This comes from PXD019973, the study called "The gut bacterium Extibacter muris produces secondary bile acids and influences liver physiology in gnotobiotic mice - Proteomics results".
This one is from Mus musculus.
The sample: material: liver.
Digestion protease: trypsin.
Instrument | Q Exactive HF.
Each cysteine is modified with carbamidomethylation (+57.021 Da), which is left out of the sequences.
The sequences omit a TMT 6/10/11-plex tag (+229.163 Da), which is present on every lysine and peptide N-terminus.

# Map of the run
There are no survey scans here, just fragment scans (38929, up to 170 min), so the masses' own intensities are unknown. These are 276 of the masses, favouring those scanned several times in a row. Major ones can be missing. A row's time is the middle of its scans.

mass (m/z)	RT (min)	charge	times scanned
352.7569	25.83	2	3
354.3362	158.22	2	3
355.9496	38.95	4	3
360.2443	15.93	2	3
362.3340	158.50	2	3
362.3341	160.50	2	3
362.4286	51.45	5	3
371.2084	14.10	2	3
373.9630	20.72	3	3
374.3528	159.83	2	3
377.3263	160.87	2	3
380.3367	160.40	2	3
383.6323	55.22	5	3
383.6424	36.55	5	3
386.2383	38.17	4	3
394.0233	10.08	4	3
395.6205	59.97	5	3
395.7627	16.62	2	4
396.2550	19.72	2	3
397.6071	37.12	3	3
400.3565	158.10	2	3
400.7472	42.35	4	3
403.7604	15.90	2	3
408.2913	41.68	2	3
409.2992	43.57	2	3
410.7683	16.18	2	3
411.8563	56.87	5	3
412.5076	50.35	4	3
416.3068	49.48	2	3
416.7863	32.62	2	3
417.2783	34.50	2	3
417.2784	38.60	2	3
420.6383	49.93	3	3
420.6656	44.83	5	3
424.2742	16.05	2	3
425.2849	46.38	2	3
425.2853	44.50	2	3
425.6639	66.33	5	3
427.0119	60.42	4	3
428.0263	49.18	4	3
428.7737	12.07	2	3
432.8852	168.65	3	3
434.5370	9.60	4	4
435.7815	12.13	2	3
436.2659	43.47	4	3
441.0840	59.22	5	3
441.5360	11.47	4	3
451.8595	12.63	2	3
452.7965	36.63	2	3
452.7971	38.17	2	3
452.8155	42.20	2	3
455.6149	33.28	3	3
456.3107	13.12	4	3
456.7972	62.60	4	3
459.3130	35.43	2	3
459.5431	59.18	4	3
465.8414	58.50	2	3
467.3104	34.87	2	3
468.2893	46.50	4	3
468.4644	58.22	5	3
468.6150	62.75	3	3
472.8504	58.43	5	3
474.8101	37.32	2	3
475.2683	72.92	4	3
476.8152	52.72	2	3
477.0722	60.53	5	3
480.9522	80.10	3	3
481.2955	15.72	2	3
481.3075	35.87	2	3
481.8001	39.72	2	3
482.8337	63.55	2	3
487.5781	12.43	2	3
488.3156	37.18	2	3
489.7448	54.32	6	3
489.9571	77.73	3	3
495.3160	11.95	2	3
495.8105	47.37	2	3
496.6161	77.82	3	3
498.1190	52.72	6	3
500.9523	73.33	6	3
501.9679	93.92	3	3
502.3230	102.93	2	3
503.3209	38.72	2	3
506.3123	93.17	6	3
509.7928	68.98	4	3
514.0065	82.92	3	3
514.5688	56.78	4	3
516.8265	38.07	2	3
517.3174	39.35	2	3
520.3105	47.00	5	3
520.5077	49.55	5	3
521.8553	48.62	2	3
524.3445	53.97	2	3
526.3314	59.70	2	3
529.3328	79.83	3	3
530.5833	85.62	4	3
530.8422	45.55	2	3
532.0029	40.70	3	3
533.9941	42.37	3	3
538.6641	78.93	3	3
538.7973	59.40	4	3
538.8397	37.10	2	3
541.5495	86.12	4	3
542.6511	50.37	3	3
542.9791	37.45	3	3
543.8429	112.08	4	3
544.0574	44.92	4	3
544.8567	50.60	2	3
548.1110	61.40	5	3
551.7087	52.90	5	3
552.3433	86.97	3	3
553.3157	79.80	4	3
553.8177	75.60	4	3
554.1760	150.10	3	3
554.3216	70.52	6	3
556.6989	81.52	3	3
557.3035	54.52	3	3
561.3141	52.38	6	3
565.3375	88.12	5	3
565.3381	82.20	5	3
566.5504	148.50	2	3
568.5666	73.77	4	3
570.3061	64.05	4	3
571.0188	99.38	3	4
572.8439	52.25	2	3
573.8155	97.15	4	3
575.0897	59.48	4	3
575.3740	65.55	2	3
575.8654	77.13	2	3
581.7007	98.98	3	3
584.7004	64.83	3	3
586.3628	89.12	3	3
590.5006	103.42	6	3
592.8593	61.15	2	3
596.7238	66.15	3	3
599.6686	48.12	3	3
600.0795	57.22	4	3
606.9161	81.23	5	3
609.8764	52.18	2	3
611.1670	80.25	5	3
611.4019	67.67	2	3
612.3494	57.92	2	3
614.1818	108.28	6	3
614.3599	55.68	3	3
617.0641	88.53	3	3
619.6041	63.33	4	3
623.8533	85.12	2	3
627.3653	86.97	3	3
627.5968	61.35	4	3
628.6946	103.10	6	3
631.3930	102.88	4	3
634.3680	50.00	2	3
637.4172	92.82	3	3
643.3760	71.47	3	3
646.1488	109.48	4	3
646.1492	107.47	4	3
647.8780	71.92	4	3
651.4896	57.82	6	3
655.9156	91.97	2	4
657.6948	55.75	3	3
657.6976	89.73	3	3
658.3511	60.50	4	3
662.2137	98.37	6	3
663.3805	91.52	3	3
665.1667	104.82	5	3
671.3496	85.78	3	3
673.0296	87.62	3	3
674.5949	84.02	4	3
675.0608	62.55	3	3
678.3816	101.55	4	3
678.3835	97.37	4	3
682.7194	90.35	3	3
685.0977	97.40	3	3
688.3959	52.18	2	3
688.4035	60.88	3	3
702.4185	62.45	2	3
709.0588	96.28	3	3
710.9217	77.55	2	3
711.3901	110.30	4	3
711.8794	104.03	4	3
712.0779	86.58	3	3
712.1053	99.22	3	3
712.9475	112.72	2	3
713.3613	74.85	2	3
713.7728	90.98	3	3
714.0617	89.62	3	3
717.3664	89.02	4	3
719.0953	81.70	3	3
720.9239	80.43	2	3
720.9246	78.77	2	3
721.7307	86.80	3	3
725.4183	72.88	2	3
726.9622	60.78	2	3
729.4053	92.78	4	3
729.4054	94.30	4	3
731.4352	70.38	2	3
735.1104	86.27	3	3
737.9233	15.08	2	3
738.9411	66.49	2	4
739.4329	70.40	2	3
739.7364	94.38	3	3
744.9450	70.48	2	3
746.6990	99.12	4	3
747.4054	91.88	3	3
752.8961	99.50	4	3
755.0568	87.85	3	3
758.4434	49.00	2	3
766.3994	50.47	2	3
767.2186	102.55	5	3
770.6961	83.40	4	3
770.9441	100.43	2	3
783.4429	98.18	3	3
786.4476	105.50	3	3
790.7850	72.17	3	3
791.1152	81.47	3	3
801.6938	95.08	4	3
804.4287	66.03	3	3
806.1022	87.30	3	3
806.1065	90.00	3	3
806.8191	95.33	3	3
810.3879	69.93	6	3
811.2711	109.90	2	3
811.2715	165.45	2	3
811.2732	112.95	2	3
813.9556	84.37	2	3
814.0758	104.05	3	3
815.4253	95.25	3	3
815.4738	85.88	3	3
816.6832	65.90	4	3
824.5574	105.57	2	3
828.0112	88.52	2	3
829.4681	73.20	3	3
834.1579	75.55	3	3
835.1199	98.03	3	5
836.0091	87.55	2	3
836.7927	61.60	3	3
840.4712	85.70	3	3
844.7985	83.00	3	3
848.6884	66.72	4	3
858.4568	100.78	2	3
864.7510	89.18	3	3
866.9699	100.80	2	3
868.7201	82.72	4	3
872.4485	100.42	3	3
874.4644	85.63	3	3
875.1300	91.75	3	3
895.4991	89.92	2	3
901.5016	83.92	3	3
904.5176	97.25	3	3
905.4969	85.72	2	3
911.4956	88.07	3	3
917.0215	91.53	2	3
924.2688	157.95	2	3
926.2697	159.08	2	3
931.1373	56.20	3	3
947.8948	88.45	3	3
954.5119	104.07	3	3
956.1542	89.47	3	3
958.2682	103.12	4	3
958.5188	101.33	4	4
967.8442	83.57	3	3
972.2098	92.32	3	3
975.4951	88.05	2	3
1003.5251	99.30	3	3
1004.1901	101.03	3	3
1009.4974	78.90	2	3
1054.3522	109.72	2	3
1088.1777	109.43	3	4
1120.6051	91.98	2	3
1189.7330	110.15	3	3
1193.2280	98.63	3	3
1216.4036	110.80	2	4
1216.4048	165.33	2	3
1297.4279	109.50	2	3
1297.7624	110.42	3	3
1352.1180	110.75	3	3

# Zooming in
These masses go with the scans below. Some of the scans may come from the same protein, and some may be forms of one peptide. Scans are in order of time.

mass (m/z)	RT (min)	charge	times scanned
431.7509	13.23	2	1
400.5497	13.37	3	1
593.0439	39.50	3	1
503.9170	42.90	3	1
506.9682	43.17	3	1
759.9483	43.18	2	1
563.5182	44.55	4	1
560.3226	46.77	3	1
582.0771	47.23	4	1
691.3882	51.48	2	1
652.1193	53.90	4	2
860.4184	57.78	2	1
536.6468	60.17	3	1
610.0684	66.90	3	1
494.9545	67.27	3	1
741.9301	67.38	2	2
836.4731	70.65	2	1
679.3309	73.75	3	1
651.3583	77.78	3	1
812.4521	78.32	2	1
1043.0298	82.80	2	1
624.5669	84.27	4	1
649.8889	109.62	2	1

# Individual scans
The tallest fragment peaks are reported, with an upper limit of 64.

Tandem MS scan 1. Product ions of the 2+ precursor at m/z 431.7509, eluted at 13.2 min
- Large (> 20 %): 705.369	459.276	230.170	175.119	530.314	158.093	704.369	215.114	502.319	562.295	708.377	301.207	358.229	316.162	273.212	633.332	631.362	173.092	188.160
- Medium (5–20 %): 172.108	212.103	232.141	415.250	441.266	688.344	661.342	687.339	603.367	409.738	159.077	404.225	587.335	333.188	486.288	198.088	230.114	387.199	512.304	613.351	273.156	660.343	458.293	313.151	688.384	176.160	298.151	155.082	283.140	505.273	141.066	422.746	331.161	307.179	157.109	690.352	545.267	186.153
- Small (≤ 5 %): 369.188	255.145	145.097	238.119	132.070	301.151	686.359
First choice: AGTATGR - high, 99%
Source protein: ATP synthase F(1) complex catalytic subunit beta, mitochondrial (Atp5f1b, P56480)
Ions assigned: 141.066 int GT-H2O, 145.097 int TA-CO, 155.082 int TA-H2O, 157.109 y_1-H2O, 158.093 y_1-NH3, 159.077 int GT, 173.092 int TA, 175.119 y_1, 212.103 int GTA-H2O, 215.114 y_2-NH3, 230.114 int GTA, 230.170 whole tag, 232.141 y_2, 273.212 a_1, 301.207 b_1, 316.162 y_3-NH3, 331.161 int GTAT, 333.188 y_3, 358.229 b_2, 387.199 y_4-NH3, 404.225 y_4, 422.746 parent-H2O²⁺, 441.266 b_3-H2O, 459.276 b_3, 502.319 a_4, 505.273 y_5, 512.304 b_4-H2O, 530.314 b_4, 545.267 y_6-NH3, 562.295 y_6, 603.367 a_5, 613.351 b_5-H2O, 631.362 b_5, 688.384 b_6

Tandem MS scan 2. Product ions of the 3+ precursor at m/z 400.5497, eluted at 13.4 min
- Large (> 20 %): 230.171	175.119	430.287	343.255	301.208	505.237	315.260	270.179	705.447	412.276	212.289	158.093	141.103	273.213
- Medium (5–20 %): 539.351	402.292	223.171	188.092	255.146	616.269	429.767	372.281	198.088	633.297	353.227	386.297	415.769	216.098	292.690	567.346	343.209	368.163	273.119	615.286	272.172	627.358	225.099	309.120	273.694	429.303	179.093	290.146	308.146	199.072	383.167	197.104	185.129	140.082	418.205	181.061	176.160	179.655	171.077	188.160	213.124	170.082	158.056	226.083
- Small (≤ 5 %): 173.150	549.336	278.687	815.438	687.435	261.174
First choice: ISHQSQDR - high, 99%
Source protein: 14 kDa phosphohistidine phosphatase (Phpt1, Q9DAK9)
Ions assigned: 158.093 y_1-NH3, 175.119 y_1, 197.104 int SH-CO, 198.088 int QS-H2O, 216.098 int QS, 225.099 int SH, 230.171 whole tag, 273.119 y_2-NH3, 290.146 y_2, 308.146 y_5-H2O²⁺, 315.260 a_1, 343.255 b_1, 402.292 a_2, 412.276 b_2-H2O, 418.205 y_3, 430.287 b_2, 505.237 y_4, 539.351 a_3, 549.336 b_3-H2O, 567.346 b_3, 615.286 y_5-H2O, 616.269 y_5-NH3, 633.297 y_5

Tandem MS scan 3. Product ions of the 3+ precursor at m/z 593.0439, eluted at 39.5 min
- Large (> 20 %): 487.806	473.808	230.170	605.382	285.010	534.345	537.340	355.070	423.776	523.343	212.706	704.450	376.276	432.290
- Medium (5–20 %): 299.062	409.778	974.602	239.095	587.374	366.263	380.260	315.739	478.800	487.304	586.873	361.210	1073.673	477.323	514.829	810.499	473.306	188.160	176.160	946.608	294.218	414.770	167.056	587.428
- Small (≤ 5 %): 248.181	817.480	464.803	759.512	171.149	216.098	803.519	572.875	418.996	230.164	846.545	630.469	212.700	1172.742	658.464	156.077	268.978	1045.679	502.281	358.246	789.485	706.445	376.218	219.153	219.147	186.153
First choice: KATSQVVAGTK - high, 99%
Source protein: Kininogen-1 (Kng1, O08677)
Ions assigned: 216.098 int SQ, 230.170 whole tag, 294.218 b_1²⁺, 376.276 y_1, 380.260 b_3²⁺, 414.770 b_4-H2O²⁺, 423.776 b_4²⁺, 477.323 y_2, 478.800 b_5-H2O²⁺, 487.806 b_5²⁺, 534.345 y_3, 537.340 b_6²⁺, 586.873 b_7²⁺, 587.374 y_4-H2O, 587.428 b_1, 605.382 y_4, 630.469 a_2, 658.464 b_2, 704.450 y_5, 759.512 b_3, 803.519 y_6, 846.545 b_4, 946.608 a_5, 974.602 b_5, 1045.679 a_6, 1073.673 b_6, 1172.742 b_7

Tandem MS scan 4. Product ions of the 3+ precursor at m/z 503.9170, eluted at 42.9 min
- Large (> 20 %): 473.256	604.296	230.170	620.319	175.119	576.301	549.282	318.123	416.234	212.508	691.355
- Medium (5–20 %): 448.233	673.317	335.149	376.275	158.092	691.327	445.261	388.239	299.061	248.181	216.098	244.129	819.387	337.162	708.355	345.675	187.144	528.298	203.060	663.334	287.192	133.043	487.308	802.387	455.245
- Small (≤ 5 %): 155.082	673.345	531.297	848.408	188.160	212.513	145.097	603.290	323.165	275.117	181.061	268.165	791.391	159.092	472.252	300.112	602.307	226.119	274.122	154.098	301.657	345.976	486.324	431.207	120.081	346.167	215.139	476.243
First choice: GEGMSQAATICR - high, 99%
Source protein: Fumarylacetoacetase (Fah, P35505)
Ions assigned: 133.043 Imm-C(cam), 158.092 y_1-NH3, 175.119 y_1, 187.144 int TI-CO, 215.139 int TI, 216.098 int SQ, 226.119 int AAT-H2O, 230.170 whole tag, 244.129 int AAT, 274.122 int IC, 287.192 b_1, 301.657 y_5-H2O²⁺, 318.123 y_2-NH3, 335.149 y_2, 388.239 a_2, 416.234 b_2, 431.207 y_3-NH3, 445.261 a_3, 448.233 y_3, 455.245 b_3-H2O, 473.256 b_3, 549.282 y_4, 576.301 a_4, 602.307 y_5-H2O, 603.290 y_5-NH3, 604.296 b_4, 620.319 y_5, 663.334 a_5, 673.317 b_5-H2O, 673.345 y_6-H2O, 691.327 b_5, 691.355 y_6, 791.391 a_6, 802.387 y_7-NH3, 819.387 b_6

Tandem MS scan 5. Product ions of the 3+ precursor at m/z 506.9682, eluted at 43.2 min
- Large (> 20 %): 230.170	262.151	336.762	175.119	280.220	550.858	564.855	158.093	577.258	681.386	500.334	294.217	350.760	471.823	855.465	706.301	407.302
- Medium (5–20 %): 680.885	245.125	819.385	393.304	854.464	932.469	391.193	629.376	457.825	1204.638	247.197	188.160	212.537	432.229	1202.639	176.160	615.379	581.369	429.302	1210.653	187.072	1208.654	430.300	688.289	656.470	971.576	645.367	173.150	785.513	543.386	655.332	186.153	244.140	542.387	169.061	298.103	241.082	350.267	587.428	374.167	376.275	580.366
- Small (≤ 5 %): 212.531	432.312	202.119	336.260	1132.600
First choice: KLLEGEESR - high, 99%
Source protein: Keratin, type II cytoskeletal 8 (Krt8, P11679) (or a close relative)
Ions assigned: 158.093 y_1-NH3, 169.061 int EG-H2O, 175.119 y_1, 187.072 int EG, 230.170 whole tag, 244.140 y_2-H2O, 245.125 y_2-NH3, 262.151 y_2, 294.217 b_1²⁺, 350.760 b_2²⁺, 374.167 y_3-NH3, 391.193 y_3, 407.302 b_3²⁺, 471.823 b_4²⁺, 500.334 b_5²⁺, 564.855 b_6²⁺, 577.258 y_5, 587.428 b_1, 629.376 b_7²⁺, 688.289 y_6-H2O, 706.301 y_6, 819.385 y_7, 932.469 y_8

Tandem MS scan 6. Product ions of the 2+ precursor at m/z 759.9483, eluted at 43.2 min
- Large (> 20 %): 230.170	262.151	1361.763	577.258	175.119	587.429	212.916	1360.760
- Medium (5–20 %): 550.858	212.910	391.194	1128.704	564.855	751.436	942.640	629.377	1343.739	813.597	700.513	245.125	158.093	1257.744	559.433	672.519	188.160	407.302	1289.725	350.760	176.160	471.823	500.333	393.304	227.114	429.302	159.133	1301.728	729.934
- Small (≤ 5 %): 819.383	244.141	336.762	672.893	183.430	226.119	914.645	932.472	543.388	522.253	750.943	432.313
Same neutral mass as scan 5, at another charge and at about the same time. Recurring here: scan 5's b_6²⁺, b_7²⁺, y_1, y_2, y_3, y_5, y_7 and y_8.
First choice: KLLEGEESR - high, 99%
Source protein: Keratin, type II cytoskeletal 8 (Krt8, P11679) (or a close relative)
Ions assigned: 158.093 y_1-NH3, 175.119 y_1, 230.170 whole tag, 244.141 y_2-H2O, 245.125 y_2-NH3, 262.151 y_2, 391.194 y_3, 471.823 b_4²⁺, 500.333 b_5²⁺, 559.433 a_1, 564.855 b_6²⁺, 577.258 y_5, 587.429 b_1, 629.377 b_7²⁺, 672.519 a_2, 672.893 b_8²⁺, 700.513 b_2, 750.943 parent-H2O²⁺, 751.436 parent-NH3²⁺, 813.597 b_3, 819.383 y_7, 914.645 a_4, 932.472 y_8, 942.640 b_4, 1128.704 b_6, 1257.744 b_7

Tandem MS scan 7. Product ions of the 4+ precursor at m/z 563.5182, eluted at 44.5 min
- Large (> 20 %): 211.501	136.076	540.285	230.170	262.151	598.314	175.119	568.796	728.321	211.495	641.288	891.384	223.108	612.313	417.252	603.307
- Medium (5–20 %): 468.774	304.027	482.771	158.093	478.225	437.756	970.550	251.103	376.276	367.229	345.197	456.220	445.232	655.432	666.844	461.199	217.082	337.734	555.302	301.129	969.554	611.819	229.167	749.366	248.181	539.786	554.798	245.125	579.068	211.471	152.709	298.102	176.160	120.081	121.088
First choice: DKMMN[+0.9840]GSHYSYSESR - high, 98%
Source protein: Parkinson disease protein 7 homolog (Park7, Q99LX0)
Ions assigned: 136.076 Imm-Y, 158.093 y_1-NH3, 175.119 y_1, 217.082 int SE, 223.108 int YS-CO, 230.170 whole tag, 245.125 y_2-NH3, 251.103 int YS, 262.151 y_2, 301.129 int HY, 345.197 b_1, 417.252 b_3²⁺, 461.199 y_4-NH3, 478.225 y_4, 482.771 b_4²⁺, 540.285 b_5²⁺, 568.796 b_6²⁺, 603.307 b_7-H2O²⁺, 612.313 b_7²⁺, 641.288 y_5, 728.321 y_6, 891.384 y_7

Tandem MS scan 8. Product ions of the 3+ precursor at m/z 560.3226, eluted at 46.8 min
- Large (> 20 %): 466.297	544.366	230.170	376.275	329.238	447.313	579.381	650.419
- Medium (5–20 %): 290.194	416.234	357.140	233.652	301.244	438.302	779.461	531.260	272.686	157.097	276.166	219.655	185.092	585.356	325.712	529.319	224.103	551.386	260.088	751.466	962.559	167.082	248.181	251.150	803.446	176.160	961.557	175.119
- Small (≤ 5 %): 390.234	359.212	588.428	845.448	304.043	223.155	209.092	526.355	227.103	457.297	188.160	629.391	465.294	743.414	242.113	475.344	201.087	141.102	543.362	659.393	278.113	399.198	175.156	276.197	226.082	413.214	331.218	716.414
First choice: VHLAEPSGDPAK - high, 99%
Source protein: 14 kDa phosphohistidine phosphatase (Phpt1, Q9DAK9)
Ions assigned: 157.097 int PS-CO, 167.082 int PS-H2O, 185.092 int PS, 201.087 int AE, 209.092 int EP-H2O, 223.155 int HL-CO, 224.103 int PSG-H2O, 227.103 int EP, 230.170 whole tag, 233.652 b_2²⁺, 242.113 int PSG, 251.150 int HL, 260.088 int SGD, 272.686 y_3²⁺, 290.194 b_3²⁺, 301.244 a_1, 325.712 b_4²⁺, 329.238 b_1, 357.140 int PSGD, 376.275 y_1, 390.234 b_5²⁺, 438.302 a_2, 447.313 y_2, 466.297 b_2, 526.355 y_3-H2O, 544.366 y_3, 551.386 a_3, 579.381 b_3, 650.419 b_4, 659.393 y_4, 716.414 y_5, 751.466 a_5, 779.461 b_5, 803.446 y_6

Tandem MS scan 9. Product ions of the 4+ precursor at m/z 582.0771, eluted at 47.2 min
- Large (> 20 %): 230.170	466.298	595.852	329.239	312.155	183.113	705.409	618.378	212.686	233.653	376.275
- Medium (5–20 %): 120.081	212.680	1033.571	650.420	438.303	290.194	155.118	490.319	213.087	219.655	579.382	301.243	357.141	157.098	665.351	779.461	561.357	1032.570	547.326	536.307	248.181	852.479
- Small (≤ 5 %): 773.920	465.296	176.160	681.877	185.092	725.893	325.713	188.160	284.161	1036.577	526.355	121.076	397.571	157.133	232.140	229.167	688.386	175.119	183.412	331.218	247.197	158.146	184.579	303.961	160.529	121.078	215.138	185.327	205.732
Relative to scan 8, this peptide measures about 646.33 Da heavier. Recurring here: that scan's b_2, b_2²⁺, b_3, b_3²⁺, b_4, b_4²⁺, b_5 and y_1. Moved by the same mass, divided by the ion's charge: scan 8's y_3²⁺ to 595.852 (y_6²⁺ here).
First choice: VHLAEPSGDPAKECK - high, 99%
Source protein: 14 kDa phosphohistidine phosphatase (Phpt1, Q9DAK9)
Ions assigned: 157.098 int PS-CO, 185.092 int PS, 213.087 int DP, 230.170 whole tag, 233.653 b_2²⁺, 290.194 b_3²⁺, 301.243 a_1, 325.713 b_4²⁺, 329.239 b_1, 357.141 int PSGD, 376.275 y_1, 397.571 y_6³⁺, 438.303 a_2, 466.298 b_2, 526.355 int PAK, 536.307 y_2, 547.326 y_5²⁺, 579.382 b_3, 595.852 y_6²⁺, 650.420 b_4, 665.351 y_3, 681.877 y_8²⁺, 773.920 y_10²⁺, 779.461 b_5

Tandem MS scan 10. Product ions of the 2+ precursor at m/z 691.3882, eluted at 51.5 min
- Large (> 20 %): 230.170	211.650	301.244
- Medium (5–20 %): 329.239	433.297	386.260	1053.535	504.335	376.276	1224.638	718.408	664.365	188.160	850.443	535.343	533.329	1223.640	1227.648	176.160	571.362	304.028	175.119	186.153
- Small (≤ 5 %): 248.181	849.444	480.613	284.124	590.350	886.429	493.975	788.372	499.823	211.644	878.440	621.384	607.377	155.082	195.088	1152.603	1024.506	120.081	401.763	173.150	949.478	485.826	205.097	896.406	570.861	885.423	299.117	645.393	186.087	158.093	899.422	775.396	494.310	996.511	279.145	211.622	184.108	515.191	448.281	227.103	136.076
First choice: VGFGQCAGK - high, 99%
Source protein: Fumarylacetoacetase (Fah, P35505)
Ions assigned: 120.081 Imm-F, 230.170 whole tag, 301.244 a_1, 329.239 b_1, 376.276 y_1, 386.260 b_2, 433.297 y_2, 504.335 y_3, 533.329 b_3, 590.350 b_4, 664.365 y_4, 718.408 b_5, 775.396 y_5-NH3, 849.444 y_6, 850.443 a_6, 878.440 b_6, 949.478 b_7, 996.511 y_7, 1053.535 y_8

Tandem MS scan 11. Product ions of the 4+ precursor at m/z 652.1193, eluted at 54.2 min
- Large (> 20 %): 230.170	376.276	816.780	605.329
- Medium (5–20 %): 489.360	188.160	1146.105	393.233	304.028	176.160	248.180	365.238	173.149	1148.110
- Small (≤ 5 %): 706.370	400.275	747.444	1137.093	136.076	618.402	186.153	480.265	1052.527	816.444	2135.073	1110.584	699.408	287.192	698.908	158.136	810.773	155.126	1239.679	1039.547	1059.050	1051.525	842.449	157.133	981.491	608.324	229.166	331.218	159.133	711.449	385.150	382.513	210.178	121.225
First choice: YSQKEDKYEEEIK - high, 99%
Source protein: Tropomyosin alpha-1 chain (Tpm1, P58771) (or a close relative)
Ions assigned: 136.076 Imm-Y, 230.170 whole tag, 365.238 a_1, 376.276 y_1, 393.233 b_1, 480.265 b_2, 489.360 y_2, 605.329 b_6²⁺, 608.324 b_3, 618.402 y_3, 698.908 y_7²⁺, 699.408 y_7²⁺ isotope, 706.370 b_11³⁺, 747.444 y_4, 1039.547 y_6, 1059.050 b_11²⁺

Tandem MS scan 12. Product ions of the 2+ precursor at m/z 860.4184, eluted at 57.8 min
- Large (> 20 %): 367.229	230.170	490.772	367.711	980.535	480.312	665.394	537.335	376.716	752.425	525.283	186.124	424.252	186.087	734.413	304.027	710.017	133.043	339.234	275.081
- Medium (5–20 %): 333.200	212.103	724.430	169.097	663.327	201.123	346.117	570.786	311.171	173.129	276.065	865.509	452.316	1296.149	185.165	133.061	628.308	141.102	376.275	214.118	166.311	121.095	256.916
First choice: HLGQSLDCNANVY - high, 99%
Source protein: Kininogen-1 (Kng1, O08677)
Ions assigned: 133.043 Imm-C(cam), 173.129 int SL-CO, 186.087 int GQ, 186.124 int NV-CO, 201.123 int SL, 214.118 int NV, 230.170 whole tag, 275.081 int CN, 276.065 int DC, 339.234 a_1, 346.117 int CNA, 367.229 b_1, 424.252 b_6-H2O²⁺, 452.316 a_2, 480.312 b_2, 490.772 b_7²⁺, 537.335 b_3, 570.786 b_8²⁺, 663.327 b_10²⁺, 665.394 b_4, 724.430 a_5, 734.413 b_5-H2O, 752.425 b_5, 865.509 b_6, 980.535 b_7

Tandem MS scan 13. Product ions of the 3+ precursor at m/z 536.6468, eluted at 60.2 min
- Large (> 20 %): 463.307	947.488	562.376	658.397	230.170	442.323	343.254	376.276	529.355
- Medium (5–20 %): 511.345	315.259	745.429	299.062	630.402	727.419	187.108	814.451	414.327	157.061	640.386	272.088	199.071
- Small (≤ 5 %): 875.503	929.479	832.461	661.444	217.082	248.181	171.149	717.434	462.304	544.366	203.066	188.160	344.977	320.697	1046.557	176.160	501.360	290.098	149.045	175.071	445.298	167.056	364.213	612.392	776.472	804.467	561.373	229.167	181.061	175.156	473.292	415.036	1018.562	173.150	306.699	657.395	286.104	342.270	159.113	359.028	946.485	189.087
First choice: LVSESSDVVSK - high, 99%
Source protein: Keratin, type II cytoskeletal 8 (Krt8, P11679) (or a close relative)
Ions assigned: 157.061 int SS-H2O, 159.113 int VS-CO, 175.071 int SS, 187.108 int VS, 189.087 int SE-CO, 199.071 int SE-H2O, 203.066 int SD, 217.082 int SE, 230.170 whole tag, 272.088 int SSD-H2O, 290.098 int SSD, 315.259 a_1, 343.254 b_1, 376.276 y_1, 414.327 a_2, 442.323 b_2, 445.298 y_2-H2O, 463.307 y_2, 501.360 a_3, 511.345 b_3-H2O, 529.355 b_3, 544.366 y_3-H2O, 562.376 y_3, 630.402 a_4, 640.386 b_4-H2O, 658.397 b_4, 661.444 y_4, 717.434 a_5, 727.419 b_5-H2O, 745.429 b_5, 776.472 y_5, 804.467 parent²⁺, 814.451 b_6-H2O, 832.461 b_6, 929.479 b_7-H2O, 947.488 b_7, 1018.562 a_8, 1046.557 b_8

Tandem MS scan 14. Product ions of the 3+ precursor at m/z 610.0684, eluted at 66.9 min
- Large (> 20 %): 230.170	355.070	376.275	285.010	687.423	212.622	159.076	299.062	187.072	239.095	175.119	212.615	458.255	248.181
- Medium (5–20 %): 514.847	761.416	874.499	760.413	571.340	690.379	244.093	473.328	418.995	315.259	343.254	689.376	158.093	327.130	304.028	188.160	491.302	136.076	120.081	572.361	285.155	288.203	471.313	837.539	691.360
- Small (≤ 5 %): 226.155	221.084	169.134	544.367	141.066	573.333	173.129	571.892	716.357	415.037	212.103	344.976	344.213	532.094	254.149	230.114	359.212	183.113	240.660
First choice: LQTVKLPVDK - high, 99%
Source protein: Regucalcin (Rgn, Q64374)
Ions assigned: 230.170 whole tag, 315.259 a_1, 343.254 b_1, 344.213 y_4²⁺, 376.275 y_1, 471.313 b_2, 491.302 y_2, 514.847 b_5²⁺, 544.367 a_3, 572.361 b_3, 687.423 y_4

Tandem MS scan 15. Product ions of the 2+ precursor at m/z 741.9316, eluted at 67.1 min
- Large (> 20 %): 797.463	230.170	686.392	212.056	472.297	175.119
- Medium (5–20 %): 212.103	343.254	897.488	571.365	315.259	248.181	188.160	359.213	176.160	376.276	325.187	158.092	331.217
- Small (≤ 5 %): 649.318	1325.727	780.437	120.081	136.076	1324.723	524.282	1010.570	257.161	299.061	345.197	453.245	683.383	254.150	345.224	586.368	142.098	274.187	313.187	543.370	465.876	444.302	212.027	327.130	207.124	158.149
First choice: LEVDPNIQAVR - fairly high, 90%
Source protein: Keratin, type II cytoskeletal 8 (Krt8, P11679) (or a close relative)
Ions assigned: 158.092 y_1-NH3, 175.119 y_1, 212.103 int PN, 230.170 whole tag, 257.161 y_2-NH3, 274.187 y_2, 313.187 int IQA, 315.259 a_1, 325.187 int PNI, 327.130 int DPN, 343.254 b_1, 345.224 y_3, 444.302 a_2, 453.245 int PNIQ, 472.297 b_2, 524.282 int PNIQA, 543.370 a_3, 571.365 b_3, 586.368 y_5, 683.383 y_6-NH3, 686.392 b_4, 780.437 y_7-NH3, 797.463 y_7, 897.488 b_6, 1010.570 b_7

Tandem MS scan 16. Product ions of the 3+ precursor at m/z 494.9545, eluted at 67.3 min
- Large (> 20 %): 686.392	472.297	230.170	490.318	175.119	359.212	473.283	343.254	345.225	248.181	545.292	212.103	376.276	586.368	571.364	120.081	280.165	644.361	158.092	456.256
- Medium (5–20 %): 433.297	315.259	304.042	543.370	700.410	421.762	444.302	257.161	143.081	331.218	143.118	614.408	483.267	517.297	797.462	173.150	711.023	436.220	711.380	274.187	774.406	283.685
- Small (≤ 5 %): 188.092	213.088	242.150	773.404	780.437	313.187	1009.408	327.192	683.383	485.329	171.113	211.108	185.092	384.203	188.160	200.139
The same neutral mass as scan 15, at another charge and at about the same time. Shared peaks include scan 15's b_2, b_3, b_4, y_1, y_2, y_3, y_5 and y_7.
First choice: LEVDPNIQAVR - high, 99%
Source protein: Keratin, type II cytoskeletal 8 (Krt8, P11679) (or a close relative)
Ions assigned: 143.118 int AV-CO, 158.092 y_1-NH3, 171.113 int AV, 175.119 y_1, 185.092 int DP-CO, 212.103 int PN, 213.088 int DP, 230.170 whole tag, 242.150 int IQ, 257.161 y_2-NH3, 274.187 y_2, 313.187 int IQA, 315.259 a_1, 343.254 b_1, 345.225 y_3, 444.302 a_2, 456.256 y_4-NH3, 472.297 b_2, 473.283 y_4, 543.370 a_3, 571.364 b_3, 586.368 y_5, 683.383 y_6-NH3, 686.392 b_4, 700.410 y_6, 780.437 y_7-NH3, 797.462 y_7

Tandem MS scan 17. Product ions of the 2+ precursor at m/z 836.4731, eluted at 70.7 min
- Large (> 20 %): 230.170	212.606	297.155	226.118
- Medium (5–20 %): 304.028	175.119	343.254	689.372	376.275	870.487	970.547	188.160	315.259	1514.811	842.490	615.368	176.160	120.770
First choice: LASNSPALPQAFAR - fairly high, 90%
Source protein: a variant or close relative of 26S proteasome non-ATPase regulatory subunit 9 (Psmd9, Q9CR00)
Ions assigned: 175.119 y_1, 230.170 whole tag, 315.259 a_1, 343.254 b_1, 615.368 b_4, 689.372 y_6, 842.490 a_7, 870.487 b_7, 970.547 y_9

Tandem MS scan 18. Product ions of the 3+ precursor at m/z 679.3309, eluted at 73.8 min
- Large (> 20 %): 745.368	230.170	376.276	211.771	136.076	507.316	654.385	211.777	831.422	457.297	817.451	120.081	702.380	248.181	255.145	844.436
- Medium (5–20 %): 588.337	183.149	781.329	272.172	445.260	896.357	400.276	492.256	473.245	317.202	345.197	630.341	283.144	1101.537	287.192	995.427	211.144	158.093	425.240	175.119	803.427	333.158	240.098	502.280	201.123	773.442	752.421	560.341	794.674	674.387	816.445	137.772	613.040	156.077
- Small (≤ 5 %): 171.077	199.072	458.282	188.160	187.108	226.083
First choice: GIGMNEPLVDCEGYPR - high, 99%
Source protein: 26S proteasome non-ATPase regulatory subunit 9 (Psmd9, Q9CR00)
Ions assigned: 136.076 Imm-Y, 158.093 y_1-NH3, 175.119 y_1, 230.170 whole tag, 255.145 y_2-NH3, 272.172 y_2, 287.192 b_1, 400.276 b_2, 425.240 int PLVD, 457.297 b_3, 492.256 y_4, 560.341 a_4, 588.337 b_4, 674.387 a_5, 702.380 b_5, 781.329 y_6, 803.427 a_6, 831.422 b_6, 896.357 y_7, 995.427 y_8

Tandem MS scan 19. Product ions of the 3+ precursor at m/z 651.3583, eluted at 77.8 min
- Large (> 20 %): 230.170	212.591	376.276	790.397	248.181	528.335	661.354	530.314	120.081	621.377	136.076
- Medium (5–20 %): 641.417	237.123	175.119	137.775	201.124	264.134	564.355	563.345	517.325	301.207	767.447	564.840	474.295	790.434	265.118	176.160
First choice: ATAGMEPPSLFGSTK - high, 99%
Source protein: Nuclear pore complex protein Nup50 (Nup50, Q9JIH2)
Ions assigned: 120.081 Imm-F, 230.170 whole tag, 301.207 b_1, 376.276 y_1, 530.314 b_4, 564.355 y_3, 621.377 y_4, 661.354 b_5, 790.397 b_6

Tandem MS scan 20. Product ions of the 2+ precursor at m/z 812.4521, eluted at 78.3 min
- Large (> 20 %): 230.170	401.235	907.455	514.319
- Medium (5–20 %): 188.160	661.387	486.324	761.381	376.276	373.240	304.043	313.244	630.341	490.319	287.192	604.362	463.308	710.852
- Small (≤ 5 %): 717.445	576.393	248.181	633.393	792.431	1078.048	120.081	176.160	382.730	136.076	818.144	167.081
First choice: GNLFMDINNK - high, 99%
Source protein: Kininogen-1 (Kng1, O08677)
Ions assigned: 120.081 Imm-F, 230.170 whole tag, 287.192 b_1, 373.240 a_2, 376.276 y_1, 401.235 b_2, 486.324 a_3, 490.319 y_2, 514.319 b_3, 604.362 y_3, 633.393 a_4, 661.387 b_4, 717.445 y_4, 792.431 b_5, 907.455 b_6

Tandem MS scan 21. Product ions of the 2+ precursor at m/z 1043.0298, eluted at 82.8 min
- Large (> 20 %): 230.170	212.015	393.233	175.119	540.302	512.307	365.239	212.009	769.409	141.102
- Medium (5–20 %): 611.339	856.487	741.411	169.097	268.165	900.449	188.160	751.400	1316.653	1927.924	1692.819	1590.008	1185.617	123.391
First choice: YFAGTMAEETAPAVLER - fairly high, 90%
Source protein: Regucalcin (Rgn, Q64374)
Ions assigned: 141.102 int AP-CO, 169.097 int AP, 175.119 y_1, 230.170 whole tag, 268.165 int PAV, 365.239 a_1, 393.233 b_1, 512.307 a_2, 540.302 b_2, 611.339 b_3, 741.411 a_5, 751.400 b_5-H2O, 769.409 b_5, 856.487 y_8, 900.449 b_6, 1185.617 y_11, 1316.653 y_12, 1692.819 y_16

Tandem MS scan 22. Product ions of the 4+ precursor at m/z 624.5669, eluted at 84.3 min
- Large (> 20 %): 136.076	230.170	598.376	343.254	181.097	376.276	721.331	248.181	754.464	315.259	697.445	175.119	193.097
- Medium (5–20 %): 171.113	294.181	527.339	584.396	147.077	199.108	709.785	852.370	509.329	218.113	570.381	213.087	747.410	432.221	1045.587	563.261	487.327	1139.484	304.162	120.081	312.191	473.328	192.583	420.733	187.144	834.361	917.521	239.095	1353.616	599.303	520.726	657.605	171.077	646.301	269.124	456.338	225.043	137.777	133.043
First choice: IPSAVGYQPTLATDMGTMQER - high, 99%
Source protein: ATP synthase F(1) complex catalytic subunit beta, mitochondrial (Atp5f1b, P56480)
Ions assigned: 136.076 Imm-Y, 171.113 int AV, 175.119 y_1, 181.097 int PT-H2O, 199.108 int PT, 230.170 whole tag, 294.181 int PTL-H2O, 304.162 y_2, 312.191 int PTL, 315.259 a_1, 343.254 b_1, 432.221 y_3, 509.329 b_3-H2O, 527.339 b_3, 563.261 y_4, 570.381 a_4, 598.376 b_4, 599.303 int PTLATD, 646.301 y_5-H2O, 697.445 b_5, 721.331 y_6, 754.464 b_6, 834.361 y_7-H2O, 852.370 y_7, 1045.587 b_8, 1139.484 y_10, 1353.616 y_12

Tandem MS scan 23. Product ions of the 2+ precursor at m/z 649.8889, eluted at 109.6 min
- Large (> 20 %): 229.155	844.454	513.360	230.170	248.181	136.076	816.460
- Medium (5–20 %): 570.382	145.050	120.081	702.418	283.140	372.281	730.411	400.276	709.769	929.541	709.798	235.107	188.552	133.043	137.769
First choice: GLLGCNIIPL - high, 99%
Source protein: 26S proteasome non-ATPase regulatory subunit 9 (Psmd9, Q9CR00)
Ions assigned: 133.043 Imm-C(cam), 229.155 y_2, 230.170 whole tag, 372.281 a_2, 400.276 b_2, 513.360 b_3, 570.382 b_4, 702.418 a_5, 730.411 b_5, 816.460 a_6, 844.454 b_6

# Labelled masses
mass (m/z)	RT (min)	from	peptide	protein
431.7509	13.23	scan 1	AGTATGR	Atp5f1b
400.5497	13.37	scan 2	ISHQSQDR	Phpt1
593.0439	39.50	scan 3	KATSQVVAGTK	Kng1
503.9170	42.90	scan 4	GEGMSQAATICR	Fah
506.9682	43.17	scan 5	KLLEGEESR	Krt8 (or a close relative)
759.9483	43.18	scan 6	KLLEGEESR	Krt8 (or a close relative)
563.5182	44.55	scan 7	DKMMN[+0.9840]GSHYSYSESR	Park7
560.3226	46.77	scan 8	VHLAEPSGDPAK	Phpt1
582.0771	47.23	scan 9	VHLAEPSGDPAKECK	Phpt1
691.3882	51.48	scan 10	VGFGQCAGK	Fah
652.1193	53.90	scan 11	YSQKEDKYEEEIK	Tpm1 (or a close relative)
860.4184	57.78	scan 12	HLGQSLDCNANVY	Kng1
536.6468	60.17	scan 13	LVSESSDVVSK	Krt8 (or a close relative)
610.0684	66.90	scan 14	LQTVKLPVDK	Rgn
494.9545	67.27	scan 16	LEVDPNIQAVR	Krt8 (or a close relative)
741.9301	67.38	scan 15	LEVDPNIQAVR	Krt8 (or a close relative)
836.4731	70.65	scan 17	LASNSPALPQAFAR	a variant or close relative of Psmd9
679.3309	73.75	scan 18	GIGMNEPLVDCEGYPR	Psmd9
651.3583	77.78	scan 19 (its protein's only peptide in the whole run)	ATAGMEPPSLFGSTK	Nup50 (rests on one peptide)
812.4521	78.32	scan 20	GNLFMDINNK	Kng1
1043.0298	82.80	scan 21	YFAGTMAEETAPAVLER	Rgn
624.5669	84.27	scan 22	IPSAVGYQPTLATDMGTMQER	Atp5f1b
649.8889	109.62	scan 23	GLLGCNIIPL	Psmd9

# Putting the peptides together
- Scans 1 and 22: 2 peptides of ATP synthase F(1) complex catalytic subunit beta, mitochondrial (Atp5f1b, P56480). These scans cover residues 56-62 and 325-345 of its 529 residues.
- Scans 2, 8 and 9: 3 peptides of 14 kDa phosphohistidine phosphatase (Phpt1, Q9DAK9). These scans cover residues 26-40 and 78-85 of its 124 residues.
- Scans 3, 12 and 20: 3 peptides of Kininogen-1 (Kng1, O08677). These scans cover residues 230-239, 305-315 and 343-355 of its 661 residues.
- Scans 4 and 10: 2 peptides of Fumarylacetoacetase (Fah, P35505). These scans cover residues 305-316 and 403-411 of its 419 residues.
- Scans 5, 6, 13, 15 and 16: 3 peptides of Keratin, type II cytoskeletal 8 (Krt8, P11679). These scans cover residues 84-94, 399-407 and 480-490 of its 490 residues. 1 of the peptides could also come from a close relative.
- Scans 14 and 21: 2 peptides of Regucalcin (Rgn, Q64374). These scans cover residues 113-129 and 235-244 of its 299 residues.
- Scans 17, 18 and 23: 3 peptides of 26S proteasome non-ATPase regulatory subunit 9 (Psmd9, Q9CR00) or of its close relatives.